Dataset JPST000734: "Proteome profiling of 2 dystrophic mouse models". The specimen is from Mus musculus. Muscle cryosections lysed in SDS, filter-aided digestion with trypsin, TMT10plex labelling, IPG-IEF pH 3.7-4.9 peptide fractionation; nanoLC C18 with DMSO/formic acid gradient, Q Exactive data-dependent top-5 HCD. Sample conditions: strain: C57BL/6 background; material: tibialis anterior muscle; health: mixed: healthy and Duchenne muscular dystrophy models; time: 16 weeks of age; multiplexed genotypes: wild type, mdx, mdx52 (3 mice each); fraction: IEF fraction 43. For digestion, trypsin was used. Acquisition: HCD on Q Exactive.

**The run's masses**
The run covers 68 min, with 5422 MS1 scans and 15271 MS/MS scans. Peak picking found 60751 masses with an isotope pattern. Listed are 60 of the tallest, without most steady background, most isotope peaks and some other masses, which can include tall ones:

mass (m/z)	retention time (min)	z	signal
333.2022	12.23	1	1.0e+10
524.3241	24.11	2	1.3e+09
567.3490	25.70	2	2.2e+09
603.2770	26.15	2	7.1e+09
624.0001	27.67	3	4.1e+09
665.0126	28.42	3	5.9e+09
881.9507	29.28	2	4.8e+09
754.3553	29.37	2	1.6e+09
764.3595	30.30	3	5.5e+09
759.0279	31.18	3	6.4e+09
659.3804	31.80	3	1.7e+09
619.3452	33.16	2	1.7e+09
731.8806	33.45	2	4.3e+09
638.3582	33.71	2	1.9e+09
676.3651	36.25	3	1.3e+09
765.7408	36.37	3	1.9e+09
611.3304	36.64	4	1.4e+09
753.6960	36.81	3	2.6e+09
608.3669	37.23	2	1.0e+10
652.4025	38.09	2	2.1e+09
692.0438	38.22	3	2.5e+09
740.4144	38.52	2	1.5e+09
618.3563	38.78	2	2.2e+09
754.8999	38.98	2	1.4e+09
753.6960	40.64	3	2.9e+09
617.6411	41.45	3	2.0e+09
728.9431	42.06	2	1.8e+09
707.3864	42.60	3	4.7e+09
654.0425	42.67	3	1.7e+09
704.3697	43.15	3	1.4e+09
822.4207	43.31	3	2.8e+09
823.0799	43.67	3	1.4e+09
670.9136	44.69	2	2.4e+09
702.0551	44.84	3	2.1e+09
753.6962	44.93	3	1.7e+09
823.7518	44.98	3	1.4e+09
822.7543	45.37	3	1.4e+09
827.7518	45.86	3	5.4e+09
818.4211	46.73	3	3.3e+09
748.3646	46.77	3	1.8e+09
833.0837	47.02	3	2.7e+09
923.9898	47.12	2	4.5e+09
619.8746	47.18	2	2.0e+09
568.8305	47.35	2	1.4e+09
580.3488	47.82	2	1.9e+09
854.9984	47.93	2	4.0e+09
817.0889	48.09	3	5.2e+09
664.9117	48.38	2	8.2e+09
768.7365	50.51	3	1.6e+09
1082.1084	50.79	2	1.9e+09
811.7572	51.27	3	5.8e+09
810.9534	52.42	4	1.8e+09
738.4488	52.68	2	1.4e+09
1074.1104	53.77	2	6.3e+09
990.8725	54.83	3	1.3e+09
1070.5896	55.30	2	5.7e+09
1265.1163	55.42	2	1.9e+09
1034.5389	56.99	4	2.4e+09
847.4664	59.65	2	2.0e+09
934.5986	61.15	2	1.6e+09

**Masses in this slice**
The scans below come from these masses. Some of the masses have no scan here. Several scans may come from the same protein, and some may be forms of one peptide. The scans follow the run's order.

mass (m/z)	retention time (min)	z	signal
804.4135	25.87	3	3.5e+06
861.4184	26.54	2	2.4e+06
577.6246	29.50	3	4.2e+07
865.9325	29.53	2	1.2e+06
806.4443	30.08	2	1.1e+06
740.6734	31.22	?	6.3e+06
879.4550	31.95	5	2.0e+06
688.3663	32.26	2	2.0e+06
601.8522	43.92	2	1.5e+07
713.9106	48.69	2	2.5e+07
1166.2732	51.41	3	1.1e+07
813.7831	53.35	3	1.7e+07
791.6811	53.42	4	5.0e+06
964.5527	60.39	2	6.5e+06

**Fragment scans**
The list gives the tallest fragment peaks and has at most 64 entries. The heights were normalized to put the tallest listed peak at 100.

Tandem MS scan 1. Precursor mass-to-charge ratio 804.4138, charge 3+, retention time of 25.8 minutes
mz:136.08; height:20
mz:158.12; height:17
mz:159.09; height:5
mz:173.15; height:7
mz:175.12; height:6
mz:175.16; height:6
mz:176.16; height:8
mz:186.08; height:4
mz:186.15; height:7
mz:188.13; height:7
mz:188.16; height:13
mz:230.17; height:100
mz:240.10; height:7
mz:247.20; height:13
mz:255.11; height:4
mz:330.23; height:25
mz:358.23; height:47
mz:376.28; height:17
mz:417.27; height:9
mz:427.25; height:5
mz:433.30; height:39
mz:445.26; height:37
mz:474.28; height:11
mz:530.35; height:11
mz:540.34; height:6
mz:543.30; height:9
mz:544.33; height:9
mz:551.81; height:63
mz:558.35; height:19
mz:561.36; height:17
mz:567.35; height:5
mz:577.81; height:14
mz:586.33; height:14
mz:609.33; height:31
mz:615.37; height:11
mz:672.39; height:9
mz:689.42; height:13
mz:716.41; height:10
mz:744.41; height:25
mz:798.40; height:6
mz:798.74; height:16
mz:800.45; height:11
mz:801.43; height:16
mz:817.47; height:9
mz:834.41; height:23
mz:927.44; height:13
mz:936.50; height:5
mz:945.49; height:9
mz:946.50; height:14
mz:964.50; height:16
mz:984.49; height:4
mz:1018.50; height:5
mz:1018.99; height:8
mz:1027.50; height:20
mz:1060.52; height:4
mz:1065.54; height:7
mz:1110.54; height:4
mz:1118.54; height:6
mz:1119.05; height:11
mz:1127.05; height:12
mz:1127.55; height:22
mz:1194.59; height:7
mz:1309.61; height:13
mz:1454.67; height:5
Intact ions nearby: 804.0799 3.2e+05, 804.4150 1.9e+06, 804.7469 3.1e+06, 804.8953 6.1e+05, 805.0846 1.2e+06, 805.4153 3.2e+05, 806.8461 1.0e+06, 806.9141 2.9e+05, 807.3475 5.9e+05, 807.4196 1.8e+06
Rank 1: (+229.16)-QSLGEGYTEDREQQQGK(+229.16) - near certain
Protein: Nebulin-related-anchoring protein (Nrap, Q80XB4)
Peak identities:
230.17 → tag ion
551.81 → y7++
358.23 → b1
433.30 → y2
445.26 → b2
609.33 → y8++
330.23 → a1
744.41 → b5
834.41 → y12++
136.08 → Imm-Y
1027.50 → y16++
558.35 → b3
561.36 → y3
376.28 → y1
798.74 → precursor-NH3+++
801.43 → b6
964.50 → b7
927.44 → y14++
689.42 → y4
1309.61 → b10
615.37 → b4
530.35 → a3
800.45 → y5-NH3
716.41 → a5
544.33 → y3-NH3
672.39 → y4-NH3
543.30 → y7-NH3++
817.47 → y5
417.27 → a2
1018.99 → y16-NH3++
1065.54 → b8
1194.59 → b9
798.40 → precursor-H2O+++
540.34 → b3-H2O
936.50 → a7
1018.50 → y16-H2O++
427.25 → b2-H2O

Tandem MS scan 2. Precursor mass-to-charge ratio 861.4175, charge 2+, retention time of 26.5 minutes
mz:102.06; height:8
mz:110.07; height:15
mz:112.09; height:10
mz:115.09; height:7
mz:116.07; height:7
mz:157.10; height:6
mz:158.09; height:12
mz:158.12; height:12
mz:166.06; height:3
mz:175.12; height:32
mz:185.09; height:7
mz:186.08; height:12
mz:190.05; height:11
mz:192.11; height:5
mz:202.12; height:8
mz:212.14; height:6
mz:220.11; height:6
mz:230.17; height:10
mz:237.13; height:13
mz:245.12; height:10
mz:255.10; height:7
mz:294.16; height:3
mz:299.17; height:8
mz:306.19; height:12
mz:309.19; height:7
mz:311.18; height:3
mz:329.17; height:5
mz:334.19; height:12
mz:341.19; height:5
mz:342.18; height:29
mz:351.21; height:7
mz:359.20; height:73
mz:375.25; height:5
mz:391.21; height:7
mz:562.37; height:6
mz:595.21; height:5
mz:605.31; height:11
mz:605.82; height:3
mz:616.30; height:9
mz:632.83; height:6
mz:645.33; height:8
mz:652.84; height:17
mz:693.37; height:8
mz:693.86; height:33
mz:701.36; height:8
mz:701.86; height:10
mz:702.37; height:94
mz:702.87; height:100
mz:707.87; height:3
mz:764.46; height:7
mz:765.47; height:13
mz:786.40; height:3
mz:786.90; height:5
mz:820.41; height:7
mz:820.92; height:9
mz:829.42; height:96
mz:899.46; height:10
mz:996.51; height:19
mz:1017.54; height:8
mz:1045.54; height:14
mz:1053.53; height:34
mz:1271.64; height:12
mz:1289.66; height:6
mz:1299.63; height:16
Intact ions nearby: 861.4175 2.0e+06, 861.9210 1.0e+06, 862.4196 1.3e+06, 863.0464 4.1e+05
Rank 1: (+42.01)-M(+15.99)EPPRGPPVSGAEPSR - near certain
Protein: Serine/threonine-protein kinase A-Raf (Araf, P04627)
Peak identities:
702.87 → y14++ 13C
829.42 → precursor-CH4SO++
702.37 → y14++
359.20 → y3
1053.53 → y11
693.86 → y14-NH3++
175.12 → y1
342.18 → y3-NH3
996.51 → y10
1299.63 → b13-CH4SO
158.09 → y1-NH3
605.31 → b5-CH4SO
190.05 → b1
112.09 → Imm-R-NH3
245.12 → y2-NH3
899.46 → y9
616.30 → y6
102.06 → Imm-E
645.33 → y13-NH3++
693.37 → y14-H2O++
351.21 → int(PPR)
255.10 → b2-CH4SO
185.09 → int(PS)
1289.66 → y13-NH3
157.10 → int(PS-CO)
341.19 → y3-H2O
311.18 → int(PRG)

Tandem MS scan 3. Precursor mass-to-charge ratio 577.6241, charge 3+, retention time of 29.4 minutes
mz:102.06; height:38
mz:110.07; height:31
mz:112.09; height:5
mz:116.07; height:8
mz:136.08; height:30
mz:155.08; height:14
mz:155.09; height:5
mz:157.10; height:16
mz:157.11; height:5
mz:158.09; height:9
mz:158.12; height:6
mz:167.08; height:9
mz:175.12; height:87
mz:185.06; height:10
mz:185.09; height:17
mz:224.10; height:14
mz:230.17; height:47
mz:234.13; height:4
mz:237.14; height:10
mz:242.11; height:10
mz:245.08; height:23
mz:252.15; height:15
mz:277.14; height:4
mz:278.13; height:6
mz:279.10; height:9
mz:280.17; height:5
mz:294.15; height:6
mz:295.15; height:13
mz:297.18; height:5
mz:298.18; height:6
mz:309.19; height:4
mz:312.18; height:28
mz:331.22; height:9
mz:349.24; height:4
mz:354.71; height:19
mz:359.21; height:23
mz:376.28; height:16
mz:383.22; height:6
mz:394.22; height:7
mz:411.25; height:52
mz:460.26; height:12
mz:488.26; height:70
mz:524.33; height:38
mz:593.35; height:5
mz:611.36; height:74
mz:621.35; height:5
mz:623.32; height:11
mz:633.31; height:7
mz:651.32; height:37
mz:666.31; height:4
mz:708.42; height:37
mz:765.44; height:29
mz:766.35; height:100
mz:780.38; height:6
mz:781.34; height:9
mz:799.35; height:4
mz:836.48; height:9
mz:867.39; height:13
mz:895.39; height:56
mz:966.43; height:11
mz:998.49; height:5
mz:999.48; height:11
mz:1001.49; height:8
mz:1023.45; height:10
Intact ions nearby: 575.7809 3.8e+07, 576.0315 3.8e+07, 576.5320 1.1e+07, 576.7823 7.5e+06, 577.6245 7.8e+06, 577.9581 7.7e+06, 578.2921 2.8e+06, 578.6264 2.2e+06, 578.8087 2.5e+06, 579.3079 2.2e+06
Rank 1: (+229.16)-Q(+0.98)EYDEAGPSIVHR - near certain
Protein: Actin, alpha skeletal muscle (Acta1, P68134) (or a close relative)
Peak identities:
766.35 → b4
175.12 → y1
611.36 → y5
488.26 → b2
895.39 → b5
411.25 → y3
230.17 → tag ion
524.33 → y4
102.06 → Imm-E
708.42 → y6
651.32 → b3
110.07 → Imm-H
136.08 → Imm-Y
765.44 → y7
312.18 → y2
359.21 → b1
245.08 → int(DE)
354.71 → y6++
185.09 → int(PS)
157.10 → int(PS-CO)
224.10 → int(GPS-H2O)
155.08 → int(GP)
867.39 → a5
295.15 → y2-NH3
460.26 → a2
966.43 → b6
623.32 → a3
237.14 → int(VH)
242.11 → int(GPS)
1023.45 → b7
331.22 → a1
167.08 → int(PS-H2O)
836.48 → y8
279.10 → int(YD)
158.09 → y1-NH3
394.22 → y3-NH3
633.31 → b3-H2O
383.22 → y7++
298.18 → int(PSI)
112.09 → Imm-R-NH3
593.35 → y5-H2O
297.18 → y5-H2O++
280.17 → int(PSI-H2O)
157.11 → y1-H2O

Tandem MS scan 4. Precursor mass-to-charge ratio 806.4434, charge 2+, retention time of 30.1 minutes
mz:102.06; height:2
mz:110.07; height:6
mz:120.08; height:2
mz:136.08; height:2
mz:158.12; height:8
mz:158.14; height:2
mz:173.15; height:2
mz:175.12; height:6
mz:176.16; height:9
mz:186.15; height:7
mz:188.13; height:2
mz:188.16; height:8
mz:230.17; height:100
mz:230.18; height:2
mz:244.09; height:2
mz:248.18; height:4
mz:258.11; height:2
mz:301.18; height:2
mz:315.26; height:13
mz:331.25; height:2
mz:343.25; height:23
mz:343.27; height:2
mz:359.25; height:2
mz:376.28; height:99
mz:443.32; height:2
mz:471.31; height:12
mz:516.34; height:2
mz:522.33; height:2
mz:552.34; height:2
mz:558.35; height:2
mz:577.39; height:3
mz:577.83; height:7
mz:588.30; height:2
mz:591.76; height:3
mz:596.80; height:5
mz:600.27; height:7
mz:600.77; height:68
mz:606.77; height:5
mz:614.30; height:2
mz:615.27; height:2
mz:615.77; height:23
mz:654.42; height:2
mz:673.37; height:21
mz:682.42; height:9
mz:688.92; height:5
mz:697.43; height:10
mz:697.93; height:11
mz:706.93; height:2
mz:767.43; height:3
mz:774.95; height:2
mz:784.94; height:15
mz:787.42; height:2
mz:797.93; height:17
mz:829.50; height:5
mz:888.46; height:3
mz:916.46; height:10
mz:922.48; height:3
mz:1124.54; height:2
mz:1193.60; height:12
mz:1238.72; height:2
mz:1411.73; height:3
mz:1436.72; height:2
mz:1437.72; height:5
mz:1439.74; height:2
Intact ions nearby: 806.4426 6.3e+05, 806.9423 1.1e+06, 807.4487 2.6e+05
Rank 1: (+229.16)-LQSDNEYRK(+229.16) picked at isotope +1 - toss-up; (+229.16)-LQSDN(+0.98)EYRK(+229.16) - long shot
Protein: Nebulin-related-anchoring protein (Nrap, Q80XB4)
Peak identities (best match):
230.17 → tag ion
376.28 → y1
343.25 → b1
673.37 → b4
315.26 → a1
471.31 → b2
916.46 → b6
888.46 → a6
359.25 → y1-NH3
102.06 → Imm-E
787.42 → b5
558.35 → b3
443.32 → a2
136.08 → Imm-Y

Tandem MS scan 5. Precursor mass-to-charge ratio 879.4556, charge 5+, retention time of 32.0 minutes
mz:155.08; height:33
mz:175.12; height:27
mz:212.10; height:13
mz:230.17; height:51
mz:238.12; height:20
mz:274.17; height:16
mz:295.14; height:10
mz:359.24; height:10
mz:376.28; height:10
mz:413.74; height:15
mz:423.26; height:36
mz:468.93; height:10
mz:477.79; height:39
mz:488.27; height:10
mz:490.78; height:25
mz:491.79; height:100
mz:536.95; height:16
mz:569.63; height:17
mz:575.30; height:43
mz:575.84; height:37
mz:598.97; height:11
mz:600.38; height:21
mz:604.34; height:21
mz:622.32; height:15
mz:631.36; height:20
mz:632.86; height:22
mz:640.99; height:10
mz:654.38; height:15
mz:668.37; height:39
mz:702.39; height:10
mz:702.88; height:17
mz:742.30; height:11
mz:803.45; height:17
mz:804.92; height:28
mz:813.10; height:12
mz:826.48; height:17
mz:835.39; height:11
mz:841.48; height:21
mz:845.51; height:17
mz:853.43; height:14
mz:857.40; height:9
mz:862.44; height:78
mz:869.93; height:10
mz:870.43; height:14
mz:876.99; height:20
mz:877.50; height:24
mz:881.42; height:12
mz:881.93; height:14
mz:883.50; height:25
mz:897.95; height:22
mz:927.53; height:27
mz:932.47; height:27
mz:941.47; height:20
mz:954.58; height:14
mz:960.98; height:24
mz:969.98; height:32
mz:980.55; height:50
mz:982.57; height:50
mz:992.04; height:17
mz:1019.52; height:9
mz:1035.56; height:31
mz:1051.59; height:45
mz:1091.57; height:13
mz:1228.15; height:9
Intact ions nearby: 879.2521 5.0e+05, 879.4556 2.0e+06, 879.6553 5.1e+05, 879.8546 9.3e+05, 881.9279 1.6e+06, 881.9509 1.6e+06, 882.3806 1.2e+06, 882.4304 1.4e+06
Rank 1: (+229.16)-EK(+229.16)EHPAGGASGEDASGPGTQSETAGK(+229.16)TDAPGPELQALR picked at isotope +2 - near certain
Protein: Nuclear mitotic apparatus protein 1 (Numa1, E9Q7G0)
Peak identities:
491.79 → b4++
862.44 → b13++
230.17 → tag ion
982.57 → b4
980.55 → y9
1051.59 → y10
575.30 → b13+++
668.37 → b9++
575.84 → b6++
423.26 → b3++
155.08 → int(GP)
969.98 → b16++
1035.56 → y18++
804.92 → b12++
932.47 → b15-H2O++
927.53 → y16++
175.12 → y1
883.50 → y8
490.78 → y9++
960.98 → b16-H2O++
877.50 → y15++ 13C
632.86 → b8++
897.95 → b14++
841.48 → y14++
600.38 → y5
604.34 → b7++
876.99 → y15++
941.47 → b15++
631.36 → int(GK(+229.16)TD)
826.48 → y7
845.51 → b3
992.04 → y17++
702.88 → b10-H2O++
536.95 → b12+++
413.74 → y7++
622.32 → int(PGPELQ)
853.43 → b13-H2O++
954.58 → a4
212.10 → int(GPG)
598.97 → b14+++
359.24 → y3
1019.52 → y29+++

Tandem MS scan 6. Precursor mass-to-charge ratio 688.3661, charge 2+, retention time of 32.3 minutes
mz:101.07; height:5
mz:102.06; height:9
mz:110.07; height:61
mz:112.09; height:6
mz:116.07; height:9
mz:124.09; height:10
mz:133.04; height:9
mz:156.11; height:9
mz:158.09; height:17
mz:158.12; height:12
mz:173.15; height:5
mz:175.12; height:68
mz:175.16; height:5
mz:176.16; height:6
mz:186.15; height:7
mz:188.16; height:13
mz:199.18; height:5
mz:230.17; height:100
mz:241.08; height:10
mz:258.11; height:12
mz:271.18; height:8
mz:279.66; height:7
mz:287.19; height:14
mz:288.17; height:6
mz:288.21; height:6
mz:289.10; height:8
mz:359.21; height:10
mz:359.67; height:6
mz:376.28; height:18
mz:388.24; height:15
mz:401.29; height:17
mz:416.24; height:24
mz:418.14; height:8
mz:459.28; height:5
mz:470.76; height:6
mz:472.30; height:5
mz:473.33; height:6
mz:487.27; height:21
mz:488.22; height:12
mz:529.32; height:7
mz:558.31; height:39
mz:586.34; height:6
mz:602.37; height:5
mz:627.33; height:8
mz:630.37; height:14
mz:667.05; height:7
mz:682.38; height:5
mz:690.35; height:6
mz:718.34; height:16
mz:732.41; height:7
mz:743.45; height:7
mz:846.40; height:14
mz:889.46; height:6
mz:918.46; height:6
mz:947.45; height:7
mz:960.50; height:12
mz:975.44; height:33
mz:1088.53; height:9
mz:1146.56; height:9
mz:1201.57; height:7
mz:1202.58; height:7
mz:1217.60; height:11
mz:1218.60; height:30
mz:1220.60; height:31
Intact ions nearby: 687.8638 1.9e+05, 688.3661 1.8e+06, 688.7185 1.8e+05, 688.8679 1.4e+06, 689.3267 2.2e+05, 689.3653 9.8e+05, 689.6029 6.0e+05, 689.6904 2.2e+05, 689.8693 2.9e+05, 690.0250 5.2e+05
Rank 1: (+229.16)-GEAAC(+57.02)QELLR - near certain
Protein: Nucleolar protein 3 (Nol3, Q9D1X0)
Peak identities:
230.17 → tag ion
175.12 → y1
558.31 → b4
975.44 → b7
416.24 → b2
487.27 → b3
401.29 → y3
158.09 → y1-NH3
718.34 → b5
388.24 → a2
846.40 → b6
287.19 → b1
960.50 → y8
1088.53 → b8
102.06 → Imm-E
133.04 → Imm-C(cam)
271.18 → y2-NH3
418.14 → int(C(+57.02)QE)
947.45 → a7
112.09 → Imm-R-NH3
288.21 → y2
889.46 → y7
690.35 → a5
459.28 → a3
101.07 → Imm-Q

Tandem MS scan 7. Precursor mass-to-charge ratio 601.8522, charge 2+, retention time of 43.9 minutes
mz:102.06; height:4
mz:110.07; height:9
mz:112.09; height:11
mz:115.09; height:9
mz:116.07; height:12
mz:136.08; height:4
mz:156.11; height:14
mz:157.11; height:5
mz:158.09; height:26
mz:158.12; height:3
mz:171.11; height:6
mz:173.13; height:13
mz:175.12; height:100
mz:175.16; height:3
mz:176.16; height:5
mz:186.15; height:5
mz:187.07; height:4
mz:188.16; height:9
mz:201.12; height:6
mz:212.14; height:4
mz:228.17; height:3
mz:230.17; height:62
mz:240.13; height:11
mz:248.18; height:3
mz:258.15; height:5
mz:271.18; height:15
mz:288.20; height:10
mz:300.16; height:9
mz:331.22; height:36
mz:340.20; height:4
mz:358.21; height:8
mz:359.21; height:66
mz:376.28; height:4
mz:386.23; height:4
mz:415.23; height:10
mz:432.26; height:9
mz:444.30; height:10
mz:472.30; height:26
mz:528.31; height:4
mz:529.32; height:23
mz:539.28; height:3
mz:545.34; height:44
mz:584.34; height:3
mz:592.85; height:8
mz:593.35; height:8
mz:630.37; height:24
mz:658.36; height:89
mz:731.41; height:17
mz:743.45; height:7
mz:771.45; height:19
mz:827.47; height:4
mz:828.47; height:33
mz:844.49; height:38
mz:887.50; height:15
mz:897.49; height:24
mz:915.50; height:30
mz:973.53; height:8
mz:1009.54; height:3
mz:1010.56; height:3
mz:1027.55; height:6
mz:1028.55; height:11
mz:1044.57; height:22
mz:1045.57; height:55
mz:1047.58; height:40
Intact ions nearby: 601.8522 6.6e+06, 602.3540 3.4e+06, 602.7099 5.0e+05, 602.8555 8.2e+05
Rank 1: (+229.16)-ELGELGSLR - near certain
Protein: Nuclear mitotic apparatus protein 1 (Numa1, E9Q7G0)
Peak identities:
175.12 → y1
658.36 → b4
359.21 → b1
230.17 → tag ion
545.34 → y5
844.49 → y8
331.22 → a1
828.47 → b6
915.50 → b7
472.30 → b2
158.09 → y1-NH3
897.49 → b7-H2O
630.37 → a4
529.32 → b3
771.45 → b5
731.41 → y7
271.18 → y2-NH3
887.50 → a7
173.13 → int(SL-CO)
240.13 → int(LGS-H2O)
112.09 → Imm-R-NH3
444.30 → a2
288.20 → y2
415.23 → y4-NH3
300.16 → int(LGE)
432.26 → y4
358.21 → y3-NH3
592.85 → precursor-H2O++
593.35 → precursor-H2O++ 13C
743.45 → a5
171.11 → int(LG)
201.12 → int(SL)
157.11 → y1-H2O
258.15 → int(LGS)
102.06 → Imm-E
827.47 → y8-NH3
187.07 → int(GE)
528.31 → y5-NH3

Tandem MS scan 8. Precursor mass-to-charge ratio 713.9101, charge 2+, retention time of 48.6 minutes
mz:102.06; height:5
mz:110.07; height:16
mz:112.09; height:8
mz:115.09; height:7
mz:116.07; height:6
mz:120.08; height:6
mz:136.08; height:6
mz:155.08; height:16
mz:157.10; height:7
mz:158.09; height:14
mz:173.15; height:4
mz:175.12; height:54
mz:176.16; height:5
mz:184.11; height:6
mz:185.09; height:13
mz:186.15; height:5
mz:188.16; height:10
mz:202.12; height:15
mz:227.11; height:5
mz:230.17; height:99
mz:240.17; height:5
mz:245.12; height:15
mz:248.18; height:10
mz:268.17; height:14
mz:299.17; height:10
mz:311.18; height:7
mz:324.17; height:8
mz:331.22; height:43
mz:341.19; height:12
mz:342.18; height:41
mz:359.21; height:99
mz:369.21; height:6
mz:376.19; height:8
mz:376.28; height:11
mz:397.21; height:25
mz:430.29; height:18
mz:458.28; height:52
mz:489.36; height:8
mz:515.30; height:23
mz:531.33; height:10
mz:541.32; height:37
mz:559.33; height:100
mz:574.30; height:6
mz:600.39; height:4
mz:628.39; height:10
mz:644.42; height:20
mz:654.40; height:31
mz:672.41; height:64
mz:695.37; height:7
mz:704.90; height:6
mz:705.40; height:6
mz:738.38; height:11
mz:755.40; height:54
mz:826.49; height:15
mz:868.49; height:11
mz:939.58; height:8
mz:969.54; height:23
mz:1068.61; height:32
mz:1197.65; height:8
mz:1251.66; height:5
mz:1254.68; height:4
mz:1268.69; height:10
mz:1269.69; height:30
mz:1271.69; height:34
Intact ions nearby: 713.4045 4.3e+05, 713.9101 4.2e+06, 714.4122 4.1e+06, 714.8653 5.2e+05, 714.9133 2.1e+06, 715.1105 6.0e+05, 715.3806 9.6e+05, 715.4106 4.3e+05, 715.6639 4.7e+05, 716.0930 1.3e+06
Rank 1: (+229.16)-EVTIPGLEPSR - near certain
Protein: Tenascin XB (Tnxb, A0A5F8MPH8)
Peak identities:
559.33 → b3
230.17 → tag ion
672.41 → b4
755.40 → y7
175.12 → y1
458.28 → b2
331.22 → a1
342.18 → y3-NH3
541.32 → b3-H2O
1068.61 → b8
654.40 → b4-H2O
397.21 → int(PGLE)
969.54 → y9
644.42 → a4
430.29 → a2
155.08 → int(PG)
245.12 → y2-NH3
826.49 → b6
268.17 → int(IPG)
158.09 → y1-NH3
185.09 → int(PS)
341.19 → y3-H2O
868.49 → y8
738.38 → y7-NH3
531.33 → a3
112.09 → Imm-R-NH3
939.58 → b7
157.10 → int(PS-CO)
705.40 → precursor-H2O++ 13C
704.90 → precursor-H2O++
369.21 → int(TIPG)
102.06 → Imm-E

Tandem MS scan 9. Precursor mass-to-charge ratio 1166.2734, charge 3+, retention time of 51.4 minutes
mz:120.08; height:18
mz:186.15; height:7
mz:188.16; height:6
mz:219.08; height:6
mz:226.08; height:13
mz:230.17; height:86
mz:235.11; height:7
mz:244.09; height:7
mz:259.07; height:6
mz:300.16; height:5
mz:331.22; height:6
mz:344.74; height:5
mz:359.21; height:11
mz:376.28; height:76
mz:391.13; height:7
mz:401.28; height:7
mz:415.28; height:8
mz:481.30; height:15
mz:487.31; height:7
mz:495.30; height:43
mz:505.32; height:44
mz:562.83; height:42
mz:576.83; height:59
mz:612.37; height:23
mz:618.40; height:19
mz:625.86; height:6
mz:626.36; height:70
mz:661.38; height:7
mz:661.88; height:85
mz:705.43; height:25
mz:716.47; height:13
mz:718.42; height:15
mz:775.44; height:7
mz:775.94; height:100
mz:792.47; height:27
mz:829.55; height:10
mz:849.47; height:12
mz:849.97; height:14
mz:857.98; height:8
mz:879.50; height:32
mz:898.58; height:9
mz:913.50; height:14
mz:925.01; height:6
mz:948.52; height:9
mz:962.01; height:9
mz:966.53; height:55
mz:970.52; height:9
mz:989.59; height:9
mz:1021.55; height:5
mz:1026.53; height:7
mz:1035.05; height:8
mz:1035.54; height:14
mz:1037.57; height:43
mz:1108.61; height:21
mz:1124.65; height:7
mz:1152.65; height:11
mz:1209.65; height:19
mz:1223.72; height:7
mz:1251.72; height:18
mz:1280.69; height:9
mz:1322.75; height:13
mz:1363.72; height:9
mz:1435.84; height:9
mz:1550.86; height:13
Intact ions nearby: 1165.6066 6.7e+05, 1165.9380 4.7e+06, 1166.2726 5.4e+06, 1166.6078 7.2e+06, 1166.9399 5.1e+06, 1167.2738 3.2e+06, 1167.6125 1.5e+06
Rank 1: (+229.16)-EK(+229.16)LC(+57.02)YVALDFENEM(+15.99)ATAASSSSLEK(+229.16) - very likely
Protein: Actin, alpha skeletal muscle (Acta1, P68134) (or a close relative)
Peak identities:
775.94 → b9++
230.17 → tag ion
661.88 → b7++
376.28 → y1
626.36 → b6++
576.83 → b5++
966.53 → y7
505.32 → y2
495.30 → b4++
1037.57 → y8
879.50 → y6
792.47 → y5
705.43 → y4
1108.61 → y9
618.40 → y3
1209.65 → y10
1251.72 → b6
120.08 → Imm-F
718.42 → b8++
849.97 → b10++ 13C
1035.54 → b13++
716.47 → b2
1550.86 → b9
226.08 → int(EN-H2O)
1322.75 → b7
849.47 → b10++
1152.65 → b5
359.21 → b1
829.55 → b3
1435.84 → b8
989.59 → b4
1280.69 → y11
948.52 → y7-H2O
1363.72 → y12-CH4SO
962.01 → b12-H2O++
415.28 → b3++
1124.65 → a5
1223.72 → a6
391.13 → int(NEM(+15.99))
1026.53 → b13-H2O++
487.31 → y2-H2O
775.44 → y5-NH3
244.09 → int(EN)
219.08 → int(M(+15.99)A)
331.22 → a1
300.16 → int(ALD)

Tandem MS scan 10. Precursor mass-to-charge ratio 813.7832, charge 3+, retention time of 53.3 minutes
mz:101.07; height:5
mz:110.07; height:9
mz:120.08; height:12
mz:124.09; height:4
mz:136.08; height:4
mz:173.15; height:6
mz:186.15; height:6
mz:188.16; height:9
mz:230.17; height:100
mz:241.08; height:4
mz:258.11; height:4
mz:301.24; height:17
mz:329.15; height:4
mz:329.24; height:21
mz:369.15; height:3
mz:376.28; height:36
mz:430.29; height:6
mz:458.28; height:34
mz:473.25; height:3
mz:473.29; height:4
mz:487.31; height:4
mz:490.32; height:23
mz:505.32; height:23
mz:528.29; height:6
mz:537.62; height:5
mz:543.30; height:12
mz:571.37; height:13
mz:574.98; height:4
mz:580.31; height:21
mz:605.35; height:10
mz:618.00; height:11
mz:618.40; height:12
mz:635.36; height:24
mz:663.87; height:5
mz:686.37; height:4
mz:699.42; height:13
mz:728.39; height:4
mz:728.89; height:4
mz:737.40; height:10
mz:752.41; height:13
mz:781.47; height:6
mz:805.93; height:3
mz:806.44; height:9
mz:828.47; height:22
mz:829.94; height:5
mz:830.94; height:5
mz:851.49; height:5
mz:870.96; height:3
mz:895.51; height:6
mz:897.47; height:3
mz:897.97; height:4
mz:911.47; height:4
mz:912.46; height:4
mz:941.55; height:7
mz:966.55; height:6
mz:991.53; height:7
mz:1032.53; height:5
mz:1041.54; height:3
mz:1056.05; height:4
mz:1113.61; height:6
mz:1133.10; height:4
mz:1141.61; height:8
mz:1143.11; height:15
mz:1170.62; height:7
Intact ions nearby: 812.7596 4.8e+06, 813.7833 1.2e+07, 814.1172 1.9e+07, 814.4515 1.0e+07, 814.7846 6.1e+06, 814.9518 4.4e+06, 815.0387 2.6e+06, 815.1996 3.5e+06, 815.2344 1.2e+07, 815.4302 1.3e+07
Rank 1: (+229.16)-VELQELNDRFANYIEK(+229.16) - near certain
Protein: Desmin (Des, P31001)
Peak identities:
230.17 → tag ion
376.28 → y1
458.28 → b2
635.36 → y8++
505.32 → y2
828.47 → b5
329.24 → b1
301.24 → a1
571.37 → b3
699.42 → b4
120.08 → Imm-F
618.40 → y3
737.40 → b10++
806.44 → y11++
1170.62 → b8
941.55 → b6
991.53 → y14++
895.51 → y5
966.55 → y6
781.47 → y4
1113.61 → y7
430.29 → a2
663.87 → b9++
101.07 → Imm-Q
1032.53 → b15++
829.94 → b12++
136.08 → Imm-Y
728.89 → b10-NH3++
1056.05 → y15++
728.39 → b10-H2O++
911.47 → b13++
258.11 → int(QE)
487.31 → y2-H2O
870.96 → y12++

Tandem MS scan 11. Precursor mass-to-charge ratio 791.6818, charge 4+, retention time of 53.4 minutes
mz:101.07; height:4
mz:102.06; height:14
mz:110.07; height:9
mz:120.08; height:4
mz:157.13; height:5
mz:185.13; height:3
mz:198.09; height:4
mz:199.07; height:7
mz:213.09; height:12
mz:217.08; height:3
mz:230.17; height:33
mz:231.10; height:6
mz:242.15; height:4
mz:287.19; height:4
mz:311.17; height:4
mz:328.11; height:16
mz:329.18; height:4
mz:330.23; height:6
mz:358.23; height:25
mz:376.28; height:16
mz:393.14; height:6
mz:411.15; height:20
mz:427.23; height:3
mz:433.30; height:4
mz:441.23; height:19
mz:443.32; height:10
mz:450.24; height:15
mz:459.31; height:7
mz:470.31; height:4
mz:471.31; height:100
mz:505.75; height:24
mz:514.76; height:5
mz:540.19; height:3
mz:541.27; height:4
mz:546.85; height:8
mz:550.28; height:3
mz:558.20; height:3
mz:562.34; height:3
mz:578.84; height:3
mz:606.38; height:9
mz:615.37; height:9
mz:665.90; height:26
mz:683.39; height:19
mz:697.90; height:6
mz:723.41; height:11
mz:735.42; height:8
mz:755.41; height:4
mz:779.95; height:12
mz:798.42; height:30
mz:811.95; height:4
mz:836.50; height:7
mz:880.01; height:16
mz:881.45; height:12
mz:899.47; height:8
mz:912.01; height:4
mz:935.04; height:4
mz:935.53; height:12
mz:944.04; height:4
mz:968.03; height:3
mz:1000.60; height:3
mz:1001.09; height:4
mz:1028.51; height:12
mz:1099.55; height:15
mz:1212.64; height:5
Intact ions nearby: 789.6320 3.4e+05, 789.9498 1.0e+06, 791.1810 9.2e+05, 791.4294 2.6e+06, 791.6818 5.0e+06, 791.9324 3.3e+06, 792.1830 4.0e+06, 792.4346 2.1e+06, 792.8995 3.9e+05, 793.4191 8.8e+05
Rank 1: (+229.16)-GALPDDTEALQSLIDTHK(+229.16)EFM(+15.99)K(+229.16) picked at isotope +1 - near certain
Protein: Microtubule-actin cross-linking factor 1, isoforms 1/2/3/4 (Macf1, Q9QXZ0)
Peak identities:
471.31 → b3
230.17 → tag ion
798.42 → b6
665.90 → y7-CH4SO++
358.23 → b2
683.39 → b5
328.11 → int(PDD)
880.01 → y11-CH4SO++
376.28 → y1
1099.55 → b9
102.06 → Imm-E
1028.51 → b8
213.09 → int(PD)
881.45 → b7-H2O
779.95 → y9-CH4SO++
723.41 → y8-CH4SO++
443.32 → a3
606.38 → y3-CH4SO
110.07 → Imm-H
899.47 → b7
735.42 → y4-CH4SO
546.85 → y5-CH4SO++
459.31 → y2-CH4SO
199.07 → int(DT-H2O)
697.90 → y7++
231.10 → int(TE)
330.23 → a2
157.13 → int(AL-CO)
1212.64 → b10
242.15 → int(LQ)
755.41 → y8++
912.01 → y11++
101.07 → Imm-Q
311.17 → int(LQS-H2O)
287.19 → b1
329.18 → int(LQS)
811.95 → y9++
120.08 → Imm-F
558.20 → int(PDDTE)
578.84 → y5++
217.08 → int(DT)
185.13 → int(AL)

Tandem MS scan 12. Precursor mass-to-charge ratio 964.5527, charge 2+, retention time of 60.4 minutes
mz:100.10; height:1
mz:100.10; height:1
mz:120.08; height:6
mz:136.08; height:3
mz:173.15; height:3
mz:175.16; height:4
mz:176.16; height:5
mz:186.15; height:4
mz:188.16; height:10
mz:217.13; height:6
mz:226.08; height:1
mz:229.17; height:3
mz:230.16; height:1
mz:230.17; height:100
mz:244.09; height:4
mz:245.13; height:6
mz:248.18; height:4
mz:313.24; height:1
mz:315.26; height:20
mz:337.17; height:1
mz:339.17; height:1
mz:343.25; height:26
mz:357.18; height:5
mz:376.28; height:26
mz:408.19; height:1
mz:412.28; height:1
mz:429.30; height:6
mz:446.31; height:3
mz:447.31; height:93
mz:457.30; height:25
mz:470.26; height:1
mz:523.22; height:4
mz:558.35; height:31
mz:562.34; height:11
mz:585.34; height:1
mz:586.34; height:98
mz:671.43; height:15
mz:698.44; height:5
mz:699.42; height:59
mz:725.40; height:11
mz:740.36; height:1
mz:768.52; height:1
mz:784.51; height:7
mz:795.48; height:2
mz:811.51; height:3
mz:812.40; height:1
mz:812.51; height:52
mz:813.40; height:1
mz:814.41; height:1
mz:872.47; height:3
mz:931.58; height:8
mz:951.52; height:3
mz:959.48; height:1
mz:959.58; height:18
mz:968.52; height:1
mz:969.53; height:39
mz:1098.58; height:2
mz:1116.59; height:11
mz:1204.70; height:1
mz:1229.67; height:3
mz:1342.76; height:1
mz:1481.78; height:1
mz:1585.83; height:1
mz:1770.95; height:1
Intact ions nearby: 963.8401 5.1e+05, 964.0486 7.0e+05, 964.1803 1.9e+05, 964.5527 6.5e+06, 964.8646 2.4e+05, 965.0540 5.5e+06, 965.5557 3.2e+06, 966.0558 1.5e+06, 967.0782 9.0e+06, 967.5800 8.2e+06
Rank 1: (+229.16)-LNEILFPFYDAK(+229.16) - near certain
Protein: 1-phosphatidylinositol 4,5-bisphosphate phosphodiesterase (Plcb4, Q91UZ1)
Peak identities:
230.17 → tag ion
586.34 → b3
447.31 → y2
699.42 → b4
812.51 → b5
969.53 → y6
558.35 → a3
376.28 → y1
343.25 → b1
457.30 → b2
315.26 → a1
959.58 → b6
671.43 → a4
562.34 → y3
1116.59 → y7
725.40 → y4
931.58 → a6
784.51 → a5
217.13 → int(FP-CO)
245.13 → int(FP)
120.08 → Imm-F
429.30 → a2
357.18 → int(NEI)
523.22 → int(PFYD)
244.09 → int(NE)
1229.67 → y8
951.52 → y6-H2O
872.47 → y5
136.08 → Imm-Y
795.48 → b5-NH3
1098.58 → y7-H2O
408.19 → int(PFY)
226.08 → int(NE-H2O)
1481.78 → b10
339.17 → int(NEI-H2O)
1342.76 → y9
470.26 → int(NEIL)
1585.83 → y11

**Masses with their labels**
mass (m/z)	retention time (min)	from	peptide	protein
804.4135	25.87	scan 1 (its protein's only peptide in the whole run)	(+229.16)-QSLGEGYTEDREQQQGK(+229.16)	Nrap (rests on one peptide)
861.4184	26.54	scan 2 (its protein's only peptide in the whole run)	(+42.01)-M(+15.99)EPPRGPPVSGAEPSR	Araf (rests on one peptide)
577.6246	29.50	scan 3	(+229.16)-Q(+0.98)EYDEAGPSIVHR	Acta1 (or a close relative)
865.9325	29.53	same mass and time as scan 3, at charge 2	(+229.16)-Q(+0.98)EYDEAGPSIVHR	Acta1 (or a close relative)
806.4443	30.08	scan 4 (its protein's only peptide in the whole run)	(+229.16)-LQSDNEYRK(+229.16) picked at isotope +1 (uncertain)	Nrap (rests on one peptide)
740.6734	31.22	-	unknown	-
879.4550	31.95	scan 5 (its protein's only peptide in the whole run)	(+229.16)-EK(+229.16)EHPAGGASGEDASGPGTQSETAGK(+229.16)TDAPGPELQALR picked at isotope +2	Numa1 (rests on one peptide)
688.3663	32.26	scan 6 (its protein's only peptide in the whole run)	(+229.16)-GEAAC(+57.02)QELLR	Nol3 (rests on one peptide)
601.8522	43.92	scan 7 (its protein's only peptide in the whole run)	(+229.16)-ELGELGSLR	Numa1 (rests on one peptide)
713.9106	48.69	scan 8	(+229.16)-EVTIPGLEPSR	Tnxb
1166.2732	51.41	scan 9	(+229.16)-EK(+229.16)LC(+57.02)YVALDFENEM(+15.99)ATAASSSSLEK(+229.16)	Acta1 (or a close relative)
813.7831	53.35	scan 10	(+229.16)-VELQELNDRFANYIEK(+229.16)	Des
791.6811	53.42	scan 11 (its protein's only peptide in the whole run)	(+229.16)-GALPDDTEALQSLIDTHK(+229.16)EFM(+15.99)K(+229.16) picked at isotope +1	Macf1 (rests on one peptide)
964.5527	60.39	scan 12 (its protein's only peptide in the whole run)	(+229.16)-LNEILFPFYDAK(+229.16)	Plcb4 (rests on one peptide)

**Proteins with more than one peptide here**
- Scans 1 and 4: 2 peptides of Nebulin-related-anchoring protein (Nrap, Q80XB4). These scans cover residues 149-165 and 1580-1588 of its 1728 residues.
- Scans 3 and 9: 2 peptides of Actin, alpha skeletal muscle (Acta1, P68134). These scans cover residues 216-240 and 362-374 of its 377 residues. Each could also come from a close relative.
- Scans 5 and 7: 2 peptides of Nuclear mitotic apparatus protein 1 (Numa1, E9Q7G0). These scans cover residues 1085-1122 and 1401-1409 of its 2094 residues.